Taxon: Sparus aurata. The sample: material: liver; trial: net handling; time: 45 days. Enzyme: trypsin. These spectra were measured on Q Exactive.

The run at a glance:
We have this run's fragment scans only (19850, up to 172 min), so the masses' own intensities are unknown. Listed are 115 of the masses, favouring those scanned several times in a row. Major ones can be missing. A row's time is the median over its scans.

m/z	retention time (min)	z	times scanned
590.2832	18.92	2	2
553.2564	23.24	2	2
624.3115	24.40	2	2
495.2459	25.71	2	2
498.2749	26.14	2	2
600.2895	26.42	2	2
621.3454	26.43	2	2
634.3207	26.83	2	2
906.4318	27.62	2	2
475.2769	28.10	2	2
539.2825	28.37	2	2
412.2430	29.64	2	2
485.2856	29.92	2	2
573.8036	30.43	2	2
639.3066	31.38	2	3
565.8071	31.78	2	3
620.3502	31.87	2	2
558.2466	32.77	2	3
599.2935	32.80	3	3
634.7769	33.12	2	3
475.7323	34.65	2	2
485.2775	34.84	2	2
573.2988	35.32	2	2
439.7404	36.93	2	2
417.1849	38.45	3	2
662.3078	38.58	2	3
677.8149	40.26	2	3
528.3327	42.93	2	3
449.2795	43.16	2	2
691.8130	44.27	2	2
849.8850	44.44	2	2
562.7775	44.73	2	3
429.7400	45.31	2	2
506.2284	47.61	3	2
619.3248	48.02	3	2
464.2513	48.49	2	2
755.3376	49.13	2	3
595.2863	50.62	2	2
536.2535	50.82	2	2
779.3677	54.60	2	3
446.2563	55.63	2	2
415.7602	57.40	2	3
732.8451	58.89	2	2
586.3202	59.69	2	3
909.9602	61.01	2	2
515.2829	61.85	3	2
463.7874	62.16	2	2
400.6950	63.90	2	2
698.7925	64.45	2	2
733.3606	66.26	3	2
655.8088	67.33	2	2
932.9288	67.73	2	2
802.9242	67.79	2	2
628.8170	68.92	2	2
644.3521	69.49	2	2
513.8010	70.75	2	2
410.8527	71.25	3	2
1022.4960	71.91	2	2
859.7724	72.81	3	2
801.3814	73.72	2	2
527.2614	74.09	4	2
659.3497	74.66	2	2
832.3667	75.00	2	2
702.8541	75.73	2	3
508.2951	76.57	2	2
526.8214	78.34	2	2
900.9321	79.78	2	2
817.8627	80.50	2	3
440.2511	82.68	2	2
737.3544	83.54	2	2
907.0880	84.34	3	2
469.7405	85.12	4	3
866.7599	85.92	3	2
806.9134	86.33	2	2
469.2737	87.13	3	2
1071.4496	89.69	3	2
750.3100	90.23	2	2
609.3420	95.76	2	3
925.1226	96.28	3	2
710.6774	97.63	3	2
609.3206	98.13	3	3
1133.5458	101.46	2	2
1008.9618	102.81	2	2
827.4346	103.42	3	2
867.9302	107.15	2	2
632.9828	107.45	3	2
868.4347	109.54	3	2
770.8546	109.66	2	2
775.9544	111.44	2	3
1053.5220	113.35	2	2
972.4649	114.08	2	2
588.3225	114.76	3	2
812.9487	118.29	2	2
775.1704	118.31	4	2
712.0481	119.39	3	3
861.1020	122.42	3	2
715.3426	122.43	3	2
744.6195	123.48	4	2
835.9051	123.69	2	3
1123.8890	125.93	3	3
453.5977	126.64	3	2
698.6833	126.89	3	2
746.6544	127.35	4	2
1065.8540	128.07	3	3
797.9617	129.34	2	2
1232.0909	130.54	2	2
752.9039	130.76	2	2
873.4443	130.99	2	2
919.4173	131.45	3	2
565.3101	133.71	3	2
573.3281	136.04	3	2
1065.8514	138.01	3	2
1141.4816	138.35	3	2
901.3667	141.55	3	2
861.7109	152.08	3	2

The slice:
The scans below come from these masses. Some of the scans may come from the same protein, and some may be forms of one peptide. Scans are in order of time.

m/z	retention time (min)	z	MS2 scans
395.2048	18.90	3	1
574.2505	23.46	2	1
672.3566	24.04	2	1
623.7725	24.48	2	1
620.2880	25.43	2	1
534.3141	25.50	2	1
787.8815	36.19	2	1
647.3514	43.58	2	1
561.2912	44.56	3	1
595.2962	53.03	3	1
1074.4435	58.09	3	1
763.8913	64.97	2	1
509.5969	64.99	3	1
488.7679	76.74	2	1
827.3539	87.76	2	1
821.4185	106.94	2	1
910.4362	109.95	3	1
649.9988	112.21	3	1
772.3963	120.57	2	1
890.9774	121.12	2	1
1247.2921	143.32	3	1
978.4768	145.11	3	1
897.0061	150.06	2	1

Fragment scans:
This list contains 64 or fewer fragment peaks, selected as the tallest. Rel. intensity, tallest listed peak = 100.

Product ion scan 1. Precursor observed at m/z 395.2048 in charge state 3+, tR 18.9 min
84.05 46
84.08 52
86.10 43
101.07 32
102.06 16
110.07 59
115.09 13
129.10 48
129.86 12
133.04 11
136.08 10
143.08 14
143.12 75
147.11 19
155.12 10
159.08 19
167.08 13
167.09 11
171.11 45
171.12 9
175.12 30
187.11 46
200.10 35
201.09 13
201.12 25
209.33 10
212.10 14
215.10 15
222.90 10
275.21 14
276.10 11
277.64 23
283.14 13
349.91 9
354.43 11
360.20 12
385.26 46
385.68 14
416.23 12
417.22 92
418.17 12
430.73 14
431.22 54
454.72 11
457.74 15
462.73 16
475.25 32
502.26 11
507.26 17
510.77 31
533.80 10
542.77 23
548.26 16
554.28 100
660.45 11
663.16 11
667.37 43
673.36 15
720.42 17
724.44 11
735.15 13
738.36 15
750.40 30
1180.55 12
Peak identities: Imm-Q-NH3 at 84.05; Imm-L/I at 86.10; Imm-Q at 101.07; Imm-H at 110.07; a(2) at 143.12; b(2) at 171.11; y(1) at 175.12; y(6)(2+) at 277.64; y(4) at 360.20; y(5) at 417.22; y(10)-CH4SO(2+) at 475.25; y(10)(2+) at 507.26; y(11)-CH4SO(2+) at 510.77; y(11)(2+) at 542.77; y(6) at 554.28; y(7) at 667.37; y(8)-CH4SO at 750.40
ID: VAAQM(ox)LHGGGAR
How sure: 0.99
Protein: Carnitine O-acetyltransferase (CRAT, A0A671UIP2)

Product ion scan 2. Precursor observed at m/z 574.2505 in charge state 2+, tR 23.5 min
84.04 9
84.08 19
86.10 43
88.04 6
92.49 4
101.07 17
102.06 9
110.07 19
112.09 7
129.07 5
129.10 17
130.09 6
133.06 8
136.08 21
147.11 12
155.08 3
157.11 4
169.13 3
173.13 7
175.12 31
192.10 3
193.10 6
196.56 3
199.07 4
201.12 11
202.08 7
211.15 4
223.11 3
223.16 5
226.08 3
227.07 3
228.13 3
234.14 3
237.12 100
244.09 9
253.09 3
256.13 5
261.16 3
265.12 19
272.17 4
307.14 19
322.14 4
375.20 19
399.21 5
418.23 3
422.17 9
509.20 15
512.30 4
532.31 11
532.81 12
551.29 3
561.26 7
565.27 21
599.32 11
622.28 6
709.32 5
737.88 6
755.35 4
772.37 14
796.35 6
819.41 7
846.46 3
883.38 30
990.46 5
Peak identities: Imm-K-NH3 at 84.08; Imm-L/I at 86.10; Imm-D at 88.04; y(1)-H2O at 129.10; y(1)-NH3 at 130.09; Imm-Y at 136.08; y(1) at 147.11; internal-SL-CO at 173.13; internal-SL at 201.12; a(2) at 237.12; b(2) at 265.12; y(2) at 307.14; y(3) at 422.17; y(4) at 509.20; y(5) at 622.28; y(6) at 709.32; y(7) at 796.35; y(8) at 883.38
ID: TYSSSLSDC(cam)K
How sure: 0.99
Protein: Interferon-induced GTP-binding protein Mx (Mx1, D9I8B4)

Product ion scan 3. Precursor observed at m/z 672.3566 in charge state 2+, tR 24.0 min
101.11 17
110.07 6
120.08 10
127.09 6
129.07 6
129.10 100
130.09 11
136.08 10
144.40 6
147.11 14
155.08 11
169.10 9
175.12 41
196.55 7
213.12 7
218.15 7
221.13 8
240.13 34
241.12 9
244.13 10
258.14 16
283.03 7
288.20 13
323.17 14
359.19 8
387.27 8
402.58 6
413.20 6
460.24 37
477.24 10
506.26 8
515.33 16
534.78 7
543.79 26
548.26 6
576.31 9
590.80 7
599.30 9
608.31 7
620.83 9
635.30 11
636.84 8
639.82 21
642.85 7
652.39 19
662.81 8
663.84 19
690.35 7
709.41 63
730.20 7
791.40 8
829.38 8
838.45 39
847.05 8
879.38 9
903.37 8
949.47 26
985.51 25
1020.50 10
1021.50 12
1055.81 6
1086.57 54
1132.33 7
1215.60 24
Peak identities: a(1) at 101.11; Imm-H at 110.07; Imm-F at 120.08; y(1) at 175.12; b(2)-H2O at 240.13; b(2)-NH3 at 241.12; b(2) at 258.14; y(2) at 288.20; b(3) at 359.19; y(3) at 387.27; b(4) at 506.26; y(4) at 515.33; y(9)-H2O(2+) at 534.78; y(9)(2+) at 543.79; y(10)-H2O(2+) at 599.30; y(10)(2+) at 608.31; b(5) at 635.30; y(5) at 652.39; prec-NH3(2+) at 663.84; y(6) at 709.41; b(7) at 829.38; y(7) at 838.45; y(8) at 985.51; y(9) at 1086.57; y(10) at 1215.60
ID: KETFEGHQVLR
How sure: 0.99
Protein: Carboxypeptidase A1 (CPA1, A0A671V294)

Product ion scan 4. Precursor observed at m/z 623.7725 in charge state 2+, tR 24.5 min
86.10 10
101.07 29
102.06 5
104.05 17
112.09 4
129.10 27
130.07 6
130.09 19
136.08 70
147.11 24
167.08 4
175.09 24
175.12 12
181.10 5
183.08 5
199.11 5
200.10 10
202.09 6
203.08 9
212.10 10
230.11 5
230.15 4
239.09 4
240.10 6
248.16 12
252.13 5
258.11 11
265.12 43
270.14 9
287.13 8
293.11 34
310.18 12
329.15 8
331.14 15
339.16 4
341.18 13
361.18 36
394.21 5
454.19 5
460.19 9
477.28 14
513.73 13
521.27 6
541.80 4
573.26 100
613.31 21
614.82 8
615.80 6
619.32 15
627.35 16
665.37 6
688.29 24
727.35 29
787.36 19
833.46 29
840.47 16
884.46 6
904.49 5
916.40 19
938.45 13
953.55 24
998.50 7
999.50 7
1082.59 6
Peak identities: Imm-Q at 101.07; Imm-E at 102.06; Imm-M at 104.05; Imm-R-NH3 at 112.09; a(2) at 175.09; y(1) at 175.12; b(2) at 203.08; y(5)(2+) at 287.13; internal-AQE at 329.15; b(3) at 331.14; y(3) at 361.18; b(4) at 460.19; y(9)-H2O(2+) at 513.73; y(5) at 573.26; y(6) at 688.29; y(7) at 787.36; y(8) at 916.40
ID: MAQEVDPDGER
How sure: 0.99
Protein: Interferon-induced GTP-binding protein Mx (Mx1, D9I8B4)
Probably co-isolated: YELGRPPANTK (2+), giving y(1) at 147.11; y(2) at 248.16; b(2) at 293.11; b(5) at 619.32; y(6) at 627.35; y(8) at 840.47; b(8) at 884.46; y(9) at 953.55; b(9) at 998.50; y(10) at 1082.59

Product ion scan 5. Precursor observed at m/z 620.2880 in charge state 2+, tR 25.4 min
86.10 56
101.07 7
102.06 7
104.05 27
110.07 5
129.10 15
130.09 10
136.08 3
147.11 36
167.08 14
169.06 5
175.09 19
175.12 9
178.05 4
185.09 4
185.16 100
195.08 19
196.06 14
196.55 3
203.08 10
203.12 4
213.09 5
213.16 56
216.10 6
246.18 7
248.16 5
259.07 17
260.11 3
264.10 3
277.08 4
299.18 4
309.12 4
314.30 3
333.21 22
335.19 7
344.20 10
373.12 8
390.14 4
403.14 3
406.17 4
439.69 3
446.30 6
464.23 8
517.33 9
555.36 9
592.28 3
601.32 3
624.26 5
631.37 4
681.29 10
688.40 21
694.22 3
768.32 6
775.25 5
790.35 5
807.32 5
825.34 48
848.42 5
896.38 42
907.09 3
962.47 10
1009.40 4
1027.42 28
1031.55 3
Peak identities: Imm-L/I at 86.10; Imm-E at 102.06; Imm-M at 104.05; y(1)-H2O at 129.10; y(1)-NH3 at 130.09; y(1) at 147.11; internal-MA-CO at 175.09; a(2) at 185.16; internal-MA at 203.08; b(2) at 213.16; internal-AGS at 216.10; y(2) at 248.16; internal-MAG at 260.11; y(3) at 335.19; b(3) at 344.20; y(9)-H2O(2+) at 439.69; y(4) at 464.23; y(5) at 624.26; y(6) at 681.29; y(7) at 768.32; y(8)-H2O at 807.32; y(8) at 825.34; y(9) at 896.38; y(10)-H2O at 1009.40; y(10) at 1027.42
ID: LVMAGSGC(cam)ESTK
How sure: 0.99
Protein: 4-hydroxy-2-oxoglutarate aldolase, mitochondrial (HOGA1, A0A671WT36)

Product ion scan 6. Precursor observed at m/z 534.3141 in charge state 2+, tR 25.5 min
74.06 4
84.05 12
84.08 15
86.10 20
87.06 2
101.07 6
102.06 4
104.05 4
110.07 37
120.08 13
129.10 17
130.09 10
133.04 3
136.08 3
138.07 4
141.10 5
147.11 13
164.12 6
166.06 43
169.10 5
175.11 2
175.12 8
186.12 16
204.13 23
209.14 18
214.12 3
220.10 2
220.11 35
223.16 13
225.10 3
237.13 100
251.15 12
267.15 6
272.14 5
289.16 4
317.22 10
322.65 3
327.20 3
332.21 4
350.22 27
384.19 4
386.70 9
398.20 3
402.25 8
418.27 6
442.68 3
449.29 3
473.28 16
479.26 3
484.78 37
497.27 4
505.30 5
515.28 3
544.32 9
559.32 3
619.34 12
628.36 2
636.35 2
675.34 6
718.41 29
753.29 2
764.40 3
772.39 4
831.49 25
Peak identities: Imm-T at 74.06; Imm-K-NH3 at 84.08; Imm-L/I at 86.10; Imm-N at 87.06; Imm-H at 110.07; y(1)-H2O at 129.10; y(1)-NH3 at 130.09; y(1) at 147.11; y(2)-H2O at 186.12; y(2) at 204.13; a(2) at 209.14; internal-VN at 214.12; internal-HI-CO at 223.16; b(2) at 237.13; internal-HI at 251.15; y(3) at 317.22; internal-IVN at 327.20; b(3)-H2O at 332.21; b(3) at 350.22; y(4) at 418.27; b(4) at 449.29; y(9)(2+) at 484.78; y(5) at 505.30; y(6) at 619.34; y(7) at 718.41; y(8) at 831.49
ID: VHIVNSTLGK
How sure: 0.99
Protein: 2-amino-3-ketobutyrate coenzyme A ligase, mitochondrial (GCAT, A0A671YMF8)

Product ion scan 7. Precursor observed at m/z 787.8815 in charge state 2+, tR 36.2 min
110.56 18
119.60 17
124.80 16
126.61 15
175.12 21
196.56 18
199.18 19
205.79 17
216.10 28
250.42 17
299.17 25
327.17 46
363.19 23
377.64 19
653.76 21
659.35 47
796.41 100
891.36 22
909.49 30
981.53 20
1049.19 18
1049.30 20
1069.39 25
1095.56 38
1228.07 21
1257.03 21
Peak identities: y(1) at 175.12; b(2) at 216.10; y(6) at 659.35; y(7) at 796.41; y(8) at 909.49; y(10) at 1095.56
ID: TNTYDAIHGQAIDR
How sure: 0.90
Protein: Carnitine O-acetyltransferase (CRAT, A0A671UIP2)

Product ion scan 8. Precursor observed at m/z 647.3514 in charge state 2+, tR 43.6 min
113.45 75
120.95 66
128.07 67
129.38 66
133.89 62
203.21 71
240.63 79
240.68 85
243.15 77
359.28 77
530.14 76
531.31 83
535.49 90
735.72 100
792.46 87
Peak identities: b(6) at 792.46
ID: FFVLREPTER
How sure: 0.60
Alternatives: something else (0.40)
Protein: Insulin receptor substrate 2 (IRS2, A0A671U7Q9), if the peptide is right

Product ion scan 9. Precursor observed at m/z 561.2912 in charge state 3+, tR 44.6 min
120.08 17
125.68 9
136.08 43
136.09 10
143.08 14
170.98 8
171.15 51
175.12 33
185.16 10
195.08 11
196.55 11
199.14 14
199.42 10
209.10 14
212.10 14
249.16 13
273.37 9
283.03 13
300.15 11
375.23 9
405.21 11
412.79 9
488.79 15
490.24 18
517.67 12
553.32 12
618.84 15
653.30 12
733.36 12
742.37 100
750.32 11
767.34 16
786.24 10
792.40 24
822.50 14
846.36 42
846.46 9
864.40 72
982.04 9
Peak identities: a(2) at 171.15; y(1) at 175.12; b(2) at 199.14; y(9)(2+) at 488.79; y(10)(2+) at 553.32; y(11)(2+) at 618.84; y(13)-H2O(2+) at 733.36; y(13)(2+) at 742.37; y(8)-NH3 at 822.50
ID: VVSC(cam)MEHAVAAVRPR
How sure: 0.90
Protein: Dehydrogenase/reductase 9 (DHRS9, A0A671UUN0)

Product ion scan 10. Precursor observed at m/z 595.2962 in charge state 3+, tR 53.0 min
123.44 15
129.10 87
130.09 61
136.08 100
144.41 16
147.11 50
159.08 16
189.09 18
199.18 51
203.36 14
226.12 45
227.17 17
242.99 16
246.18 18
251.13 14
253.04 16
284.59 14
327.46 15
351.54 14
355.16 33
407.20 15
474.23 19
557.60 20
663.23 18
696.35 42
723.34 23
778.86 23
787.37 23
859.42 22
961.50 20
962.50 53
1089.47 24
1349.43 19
Peak identities: y(1)-H2O at 129.10; y(1)-NH3 at 130.09; Imm-Y at 136.08; y(1) at 147.11; internal-GT at 159.08; internal-PQ at 226.12; y(2) at 246.18; internal-PQE at 355.16; y(14)(3+) at 557.60; y(6) at 696.35; y(12)(2+) at 723.34; y(13)-NH3(2+) at 778.86; y(13)(2+) at 787.37; y(7) at 859.42; y(9) at 1089.47
ID: LPQEVKDDYGTEYVK
How sure: 0.99
Protein: Dehydrogenase/reductase 9 (DHRS9, A0A671UUN0)

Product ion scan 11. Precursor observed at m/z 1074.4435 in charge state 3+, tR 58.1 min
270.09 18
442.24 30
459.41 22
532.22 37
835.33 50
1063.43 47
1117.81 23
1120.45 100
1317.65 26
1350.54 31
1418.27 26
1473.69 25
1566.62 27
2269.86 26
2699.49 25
Peak identities: y(9)(2+) at 532.22; y(7) at 835.33; y(9) at 1063.43; y(10) at 1120.45; y(12) at 1350.54; y(14) at 1566.62
ID: LQSTSEEQTC(cam)QYQATDTEGPMC(cam)ANEADR as its M+1 isotope
How sure: 0.60
Alternatives: something else (0.40)
Protein: Acyl-coenzyme A thioesterase 11 (ACOT11, A0A671XTR2), if the peptide is right

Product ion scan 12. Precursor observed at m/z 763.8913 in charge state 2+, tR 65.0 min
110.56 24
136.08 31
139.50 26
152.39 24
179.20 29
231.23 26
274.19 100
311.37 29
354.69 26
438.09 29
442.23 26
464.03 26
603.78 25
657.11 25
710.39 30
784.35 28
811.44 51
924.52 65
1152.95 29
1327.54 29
Peak identities: y(2) at 274.19; y(6) at 710.39; y(7) at 811.44; y(8) at 924.52
ID: AC(cam)SGNLITAHLDVR
How sure: 0.90
Protein: Dehydrogenase/reductase 9 (DHRS9, A0A671UUN0)

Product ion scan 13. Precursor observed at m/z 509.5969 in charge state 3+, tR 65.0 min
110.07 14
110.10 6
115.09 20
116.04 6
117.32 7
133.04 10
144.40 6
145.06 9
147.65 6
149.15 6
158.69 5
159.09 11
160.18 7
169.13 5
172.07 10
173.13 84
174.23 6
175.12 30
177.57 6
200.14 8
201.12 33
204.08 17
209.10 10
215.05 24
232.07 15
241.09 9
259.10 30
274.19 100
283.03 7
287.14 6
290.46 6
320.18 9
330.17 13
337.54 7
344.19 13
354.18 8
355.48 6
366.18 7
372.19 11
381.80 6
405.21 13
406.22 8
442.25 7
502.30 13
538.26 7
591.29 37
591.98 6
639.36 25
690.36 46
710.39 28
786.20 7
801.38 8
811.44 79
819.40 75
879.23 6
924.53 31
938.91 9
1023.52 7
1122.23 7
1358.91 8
The same neutral mass as scan 12, in a different charge state and at about the same time. Shared peaks include that scan's y(2), y(6), y(7) and y(8).
Peak identities: Imm-H at 110.07; Imm-C(cam) at 133.04; y(1) at 175.12; a(2) at 204.08; b(2) at 232.07; internal-SGN-H2O at 241.09; internal-SGN at 259.10; y(2) at 274.19; y(5)(2+) at 320.18; internal-HLD at 366.18; y(3)-NH3 at 372.19; y(7)(2+) at 406.22; y(4) at 502.30; y(5) at 639.36; y(6) at 710.39; y(7) at 811.44; y(8) at 924.53
ID: AC(cam)SGNLITAHLDVR
How sure: 0.99
Protein: Dehydrogenase/reductase 9 (DHRS9, A0A671UUN0)

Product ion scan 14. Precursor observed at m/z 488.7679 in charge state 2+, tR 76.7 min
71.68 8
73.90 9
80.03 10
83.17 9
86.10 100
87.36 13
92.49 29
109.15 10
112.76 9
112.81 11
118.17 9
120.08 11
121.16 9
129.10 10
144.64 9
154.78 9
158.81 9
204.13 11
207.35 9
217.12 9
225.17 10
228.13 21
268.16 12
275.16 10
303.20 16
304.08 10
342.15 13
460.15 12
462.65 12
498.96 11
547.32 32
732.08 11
Peak identities: Imm-L/I at 86.10; Imm-F at 120.08; y(1)-H2O at 129.10; b(2) at 228.13; y(3) at 303.20; b(3)-NH3 at 342.15; y(5) at 547.32
ID: LNMAPFGVK
How sure: 0.90
Protein: Dehydrogenase/reductase 9 (DHRS9, A0A671UUN0)

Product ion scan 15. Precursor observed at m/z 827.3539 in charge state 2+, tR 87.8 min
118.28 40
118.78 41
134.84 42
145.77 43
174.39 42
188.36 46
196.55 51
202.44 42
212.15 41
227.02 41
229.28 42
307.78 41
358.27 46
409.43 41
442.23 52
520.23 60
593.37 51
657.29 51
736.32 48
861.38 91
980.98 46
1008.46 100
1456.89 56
Peak identities: y(5) at 520.23; y(6) at 657.29; y(8) at 861.38; y(9) at 1008.46
ID: QAMEWFGFHGGAC(cam)R
How sure: 0.90
Protein: 4-hydroxy-2-oxoglutarate aldolase, mitochondrial (HOGA1, A0A671WT36)

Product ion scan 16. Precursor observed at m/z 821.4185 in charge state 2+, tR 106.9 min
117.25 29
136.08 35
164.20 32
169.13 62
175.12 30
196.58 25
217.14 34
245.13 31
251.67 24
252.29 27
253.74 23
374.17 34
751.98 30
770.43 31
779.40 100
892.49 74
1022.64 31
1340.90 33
Peak identities: Imm-Y at 136.08; y(1) at 175.12; a(2) at 217.14; b(2) at 245.13; b(3) at 374.17; y(7) at 779.40; y(8) at 892.49
ID: LMEVNYLGSVYPTR
How sure: 0.90
Protein: 3-dehydrosphinganine reductase (KDSR, A0A671YY09)

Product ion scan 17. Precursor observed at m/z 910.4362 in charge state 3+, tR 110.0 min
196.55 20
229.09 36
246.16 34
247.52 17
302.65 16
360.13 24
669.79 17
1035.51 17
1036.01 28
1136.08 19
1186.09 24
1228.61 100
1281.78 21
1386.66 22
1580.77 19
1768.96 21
Peak identities: b(2) at 229.09; y(2) at 246.16; b(3) at 360.13; y(20)(2+) at 1035.51; y(20)(2+)+i at 1036.01; y(11) at 1228.61; y(15) at 1580.77
ID: NNMTQAGFTIAGSAHPIC(cam)PVMLGDAR
How sure: 0.60
Alternatives: something else (0.40)
Protein: 2-amino-3-ketobutyrate coenzyme A ligase, mitochondrial (GCAT, A0A671YMF8), if the peptide is right

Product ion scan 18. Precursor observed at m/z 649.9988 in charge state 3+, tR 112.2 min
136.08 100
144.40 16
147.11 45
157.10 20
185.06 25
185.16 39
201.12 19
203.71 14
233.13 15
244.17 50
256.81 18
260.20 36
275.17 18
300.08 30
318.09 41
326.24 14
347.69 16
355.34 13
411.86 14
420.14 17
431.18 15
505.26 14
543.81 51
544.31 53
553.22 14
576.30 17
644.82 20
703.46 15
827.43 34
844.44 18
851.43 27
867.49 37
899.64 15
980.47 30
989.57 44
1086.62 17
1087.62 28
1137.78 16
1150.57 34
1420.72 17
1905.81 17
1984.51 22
Peak identities: Imm-Y at 136.08; y(1) at 147.11; y(2)-NH3 at 201.12; a(2) at 233.13; y(3) at 275.17; y(5) at 505.26; y(6) at 576.30; y(17)(2+) at 844.44; y(9) at 851.43; y(10) at 980.47; y(12) at 1150.57
ID: YPSLSLHGIEGAFAETGAK
How sure: 0.90
Protein: Cytosolic non-specific dipeptidase (CNDP2, A0A671W6L7)

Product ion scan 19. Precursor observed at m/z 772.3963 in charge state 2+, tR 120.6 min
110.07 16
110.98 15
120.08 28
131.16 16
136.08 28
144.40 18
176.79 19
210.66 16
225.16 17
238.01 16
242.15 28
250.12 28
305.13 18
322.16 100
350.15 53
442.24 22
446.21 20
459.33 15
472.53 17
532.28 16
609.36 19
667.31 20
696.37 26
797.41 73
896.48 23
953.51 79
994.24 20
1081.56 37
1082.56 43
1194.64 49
Peak identities: Imm-F at 120.08; Imm-Y at 136.08; internal-IQ at 242.15; a(2) at 322.16; b(2) at 350.15; y(10)-H2O(2+) at 532.28; y(6) at 696.37; y(7) at 797.41; y(8) at 896.48; y(9) at 953.51; y(10) at 1081.56; y(10)+i at 1082.56; y(11) at 1194.64
ID: WYIQGVTSFVSTR
How sure: 0.99
Protein: Proproteinase E-like (LOC115590847, A0A671WFH4)

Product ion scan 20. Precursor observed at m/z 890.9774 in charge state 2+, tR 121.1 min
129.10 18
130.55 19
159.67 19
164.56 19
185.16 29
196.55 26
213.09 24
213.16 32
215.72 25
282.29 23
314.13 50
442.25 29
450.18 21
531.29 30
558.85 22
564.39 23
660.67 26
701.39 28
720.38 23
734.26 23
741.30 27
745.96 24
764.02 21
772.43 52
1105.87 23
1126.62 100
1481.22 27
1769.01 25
Peak identities: a(2) at 185.16; b(2) at 213.16; internal-PDT at 314.13; y(5) at 531.29; y(7) at 701.39; y(15)(2+) at 720.38; y(8) at 772.43; y(12) at 1126.62
ID: LVEPDTPASVAGLLAGDR
How sure: 0.90
Protein: Na(+)/H(+) exchange regulatory cofactor NHE-RF (NHERF1, A0A671VYK4)

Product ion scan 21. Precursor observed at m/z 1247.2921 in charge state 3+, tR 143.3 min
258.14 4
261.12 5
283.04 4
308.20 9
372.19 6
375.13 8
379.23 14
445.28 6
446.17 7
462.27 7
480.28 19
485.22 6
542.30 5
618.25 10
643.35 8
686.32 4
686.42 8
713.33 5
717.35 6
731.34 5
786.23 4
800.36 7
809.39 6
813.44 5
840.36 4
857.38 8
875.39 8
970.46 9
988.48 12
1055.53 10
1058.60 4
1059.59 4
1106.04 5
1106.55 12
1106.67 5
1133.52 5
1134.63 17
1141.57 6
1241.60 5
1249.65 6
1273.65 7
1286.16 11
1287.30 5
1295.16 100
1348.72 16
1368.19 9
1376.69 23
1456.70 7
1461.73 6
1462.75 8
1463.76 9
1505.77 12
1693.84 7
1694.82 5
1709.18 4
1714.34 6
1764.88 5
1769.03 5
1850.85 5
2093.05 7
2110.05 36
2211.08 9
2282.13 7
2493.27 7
Peak identities: internal-LSG at 258.14; internal-YP at 261.12; internal-PPI at 308.20; b(5) at 372.19; internal-AGMD at 375.13; internal-PPIA at 379.23; y(4) at 445.28; internal-PPIAT at 480.28; b(6)-H2O at 485.22; b(7) at 618.25; b(8)-H2O at 713.33; b(8) at 731.34; b(9)-H2O at 800.36; b(10)-H2O at 857.38; b(10) at 875.39; b(11)-H2O at 970.46; b(11) at 988.48; y(18)(2+) at 1055.53; y(19)(2+) at 1106.04; b(12)-H2O at 1133.52; y(9) at 1134.63; y(20)(2+) at 1141.57; prec-NH3(3+) at 1241.60; y(10) at 1249.65; y(23)-H2O(2+) at 1286.16; y(23)(2+) at 1295.16; y(11) at 1348.72; y(24)-NH3(2+) at 1368.19; y(24)(2+) at 1376.69; y(26)(2+) at 1461.73; y(12) at 1463.76; y(14) at 1693.84; y(15) at 1764.88; y(18)-NH3 at 2093.05; y(18) at 2110.05; y(19) at 2211.08; y(20) at 2282.13
ID: TAAAGMDLSGIYPPIATPFTATEDVDYQRLEANLK
How sure: 0.99
Protein: 4-hydroxy-2-oxoglutarate aldolase, mitochondrial (HOGA1, A0A671WT36)

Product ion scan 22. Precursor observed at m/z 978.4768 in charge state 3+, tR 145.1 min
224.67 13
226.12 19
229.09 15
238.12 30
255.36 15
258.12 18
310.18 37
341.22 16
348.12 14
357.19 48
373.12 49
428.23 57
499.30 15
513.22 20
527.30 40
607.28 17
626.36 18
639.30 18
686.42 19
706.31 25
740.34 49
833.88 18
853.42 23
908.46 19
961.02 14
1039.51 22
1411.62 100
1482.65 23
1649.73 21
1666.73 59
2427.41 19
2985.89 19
Peak identities: internal-NN at 229.09; internal-WA at 258.12; y(2) at 310.18; b(3) at 357.19; internal-PC(cam)D at 373.12; b(4) at 428.23; a(5) at 499.30; b(5) at 527.30; b(6) at 626.36; y(5) at 639.30; y(11)(2+) at 706.31; y(6) at 740.34; y(14)(2+) at 833.88; y(7) at 853.42; b(9)-NH3 at 908.46; y(8) at 1039.51; y(11) at 1411.62; y(12) at 1482.65; y(14) at 1666.73
ID: GLWAVVNNAGVSVPSAPC(cam)DWLTVDDYK
How sure: 0.90
Protein: Dehydrogenase/reductase 9 (DHRS9, A0A671UUN0)

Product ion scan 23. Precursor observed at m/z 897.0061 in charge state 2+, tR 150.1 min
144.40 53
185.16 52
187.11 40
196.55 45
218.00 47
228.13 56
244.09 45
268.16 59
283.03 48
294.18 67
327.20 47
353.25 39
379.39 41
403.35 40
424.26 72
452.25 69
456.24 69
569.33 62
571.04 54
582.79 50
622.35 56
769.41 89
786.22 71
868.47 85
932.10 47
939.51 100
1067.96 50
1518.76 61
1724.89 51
Peak identities: y(2) at 187.11; b(3) at 228.13; internal-LGP at 268.16; b(4) at 327.20; b(5) at 456.24; b(6) at 569.33; b(8) at 769.41; b(9) at 868.47; b(10) at 939.51
ID: GGLVEIEAVAVLGPLTSAP
How sure: 0.90
Protein: 2-iminobutanoate/2-iminopropanoate deaminase (RIDA, A0A671VBT4)

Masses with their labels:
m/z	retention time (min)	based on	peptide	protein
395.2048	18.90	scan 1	VAAQM(ox)LHGGGAR	CRAT
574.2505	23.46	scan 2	TYSSSLSDC(cam)K	Mx1
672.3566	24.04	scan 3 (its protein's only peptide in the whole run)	KETFEGHQVLR	CPA1 (rests on one peptide)
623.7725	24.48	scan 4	MAQEVDPDGER	Mx1
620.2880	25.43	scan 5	LVMAGSGC(cam)ESTK	HOGA1
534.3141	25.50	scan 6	VHIVNSTLGK	GCAT
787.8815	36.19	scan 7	TNTYDAIHGQAIDR	CRAT
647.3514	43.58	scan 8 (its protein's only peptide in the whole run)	FFVLREPTER (uncertain)	IRS2, if the peptide is right (rests on one peptide)
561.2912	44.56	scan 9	VVSC(cam)MEHAVAAVRPR	DHRS9
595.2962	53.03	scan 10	LPQEVKDDYGTEYVK	DHRS9
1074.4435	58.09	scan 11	LQSTSEEQTC(cam)QYQATDTEGPMC(cam)ANEADR as its M+1 isotope (uncertain)	ACOT11, if the peptide is right
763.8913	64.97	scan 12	AC(cam)SGNLITAHLDVR	DHRS9
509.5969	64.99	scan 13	AC(cam)SGNLITAHLDVR	DHRS9
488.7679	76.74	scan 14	LNMAPFGVK	DHRS9
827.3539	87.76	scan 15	QAMEWFGFHGGAC(cam)R	HOGA1
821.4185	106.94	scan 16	LMEVNYLGSVYPTR	KDSR
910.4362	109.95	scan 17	NNMTQAGFTIAGSAHPIC(cam)PVMLGDAR (uncertain)	GCAT, if the peptide is right
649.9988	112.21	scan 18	YPSLSLHGIEGAFAETGAK	CNDP2
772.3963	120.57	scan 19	WYIQGVTSFVSTR	Proproteinase E-like (A0A671WFH4)
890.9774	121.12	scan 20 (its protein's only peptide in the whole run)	LVEPDTPASVAGLLAGDR	NHERF1 (rests on one peptide)
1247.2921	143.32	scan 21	TAAAGMDLSGIYPPIATPFTATEDVDYQRLEANLK	HOGA1
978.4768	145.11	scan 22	GLWAVVNNAGVSVPSAPC(cam)DWLTVDDYK	DHRS9
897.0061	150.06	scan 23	GGLVEIEAVAVLGPLTSAP	RIDA

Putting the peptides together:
- Scans 1 and 7: 2 peptides of Carnitine O-acetyltransferase (CRAT, A0A671UIP2). These scans cover residues 306-317 and 507-520 of its 628 residues.
- Scans 2 and 4: 2 peptides of Interferon-induced GTP-binding protein Mx (Mx1, D9I8B4). These scans cover residues 194-204 and 500-509 of its 621 residues.
- Scans 5, 15 and 21: 3 peptides of 4-hydroxy-2-oxoglutarate aldolase, mitochondrial (HOGA1, A0A671WT36). These scans cover residues 29-63, 106-117 and 291-304 of its 328 residues.
- Scans 9, 10, 12, 13, 14 and 22: 5 peptides of Dehydrogenase/reductase 9 (DHRS9, A0A671UUN0). These scans cover residues 72-85, 105-131, 192-200, 230-244 and 265-279 of its 319 residues.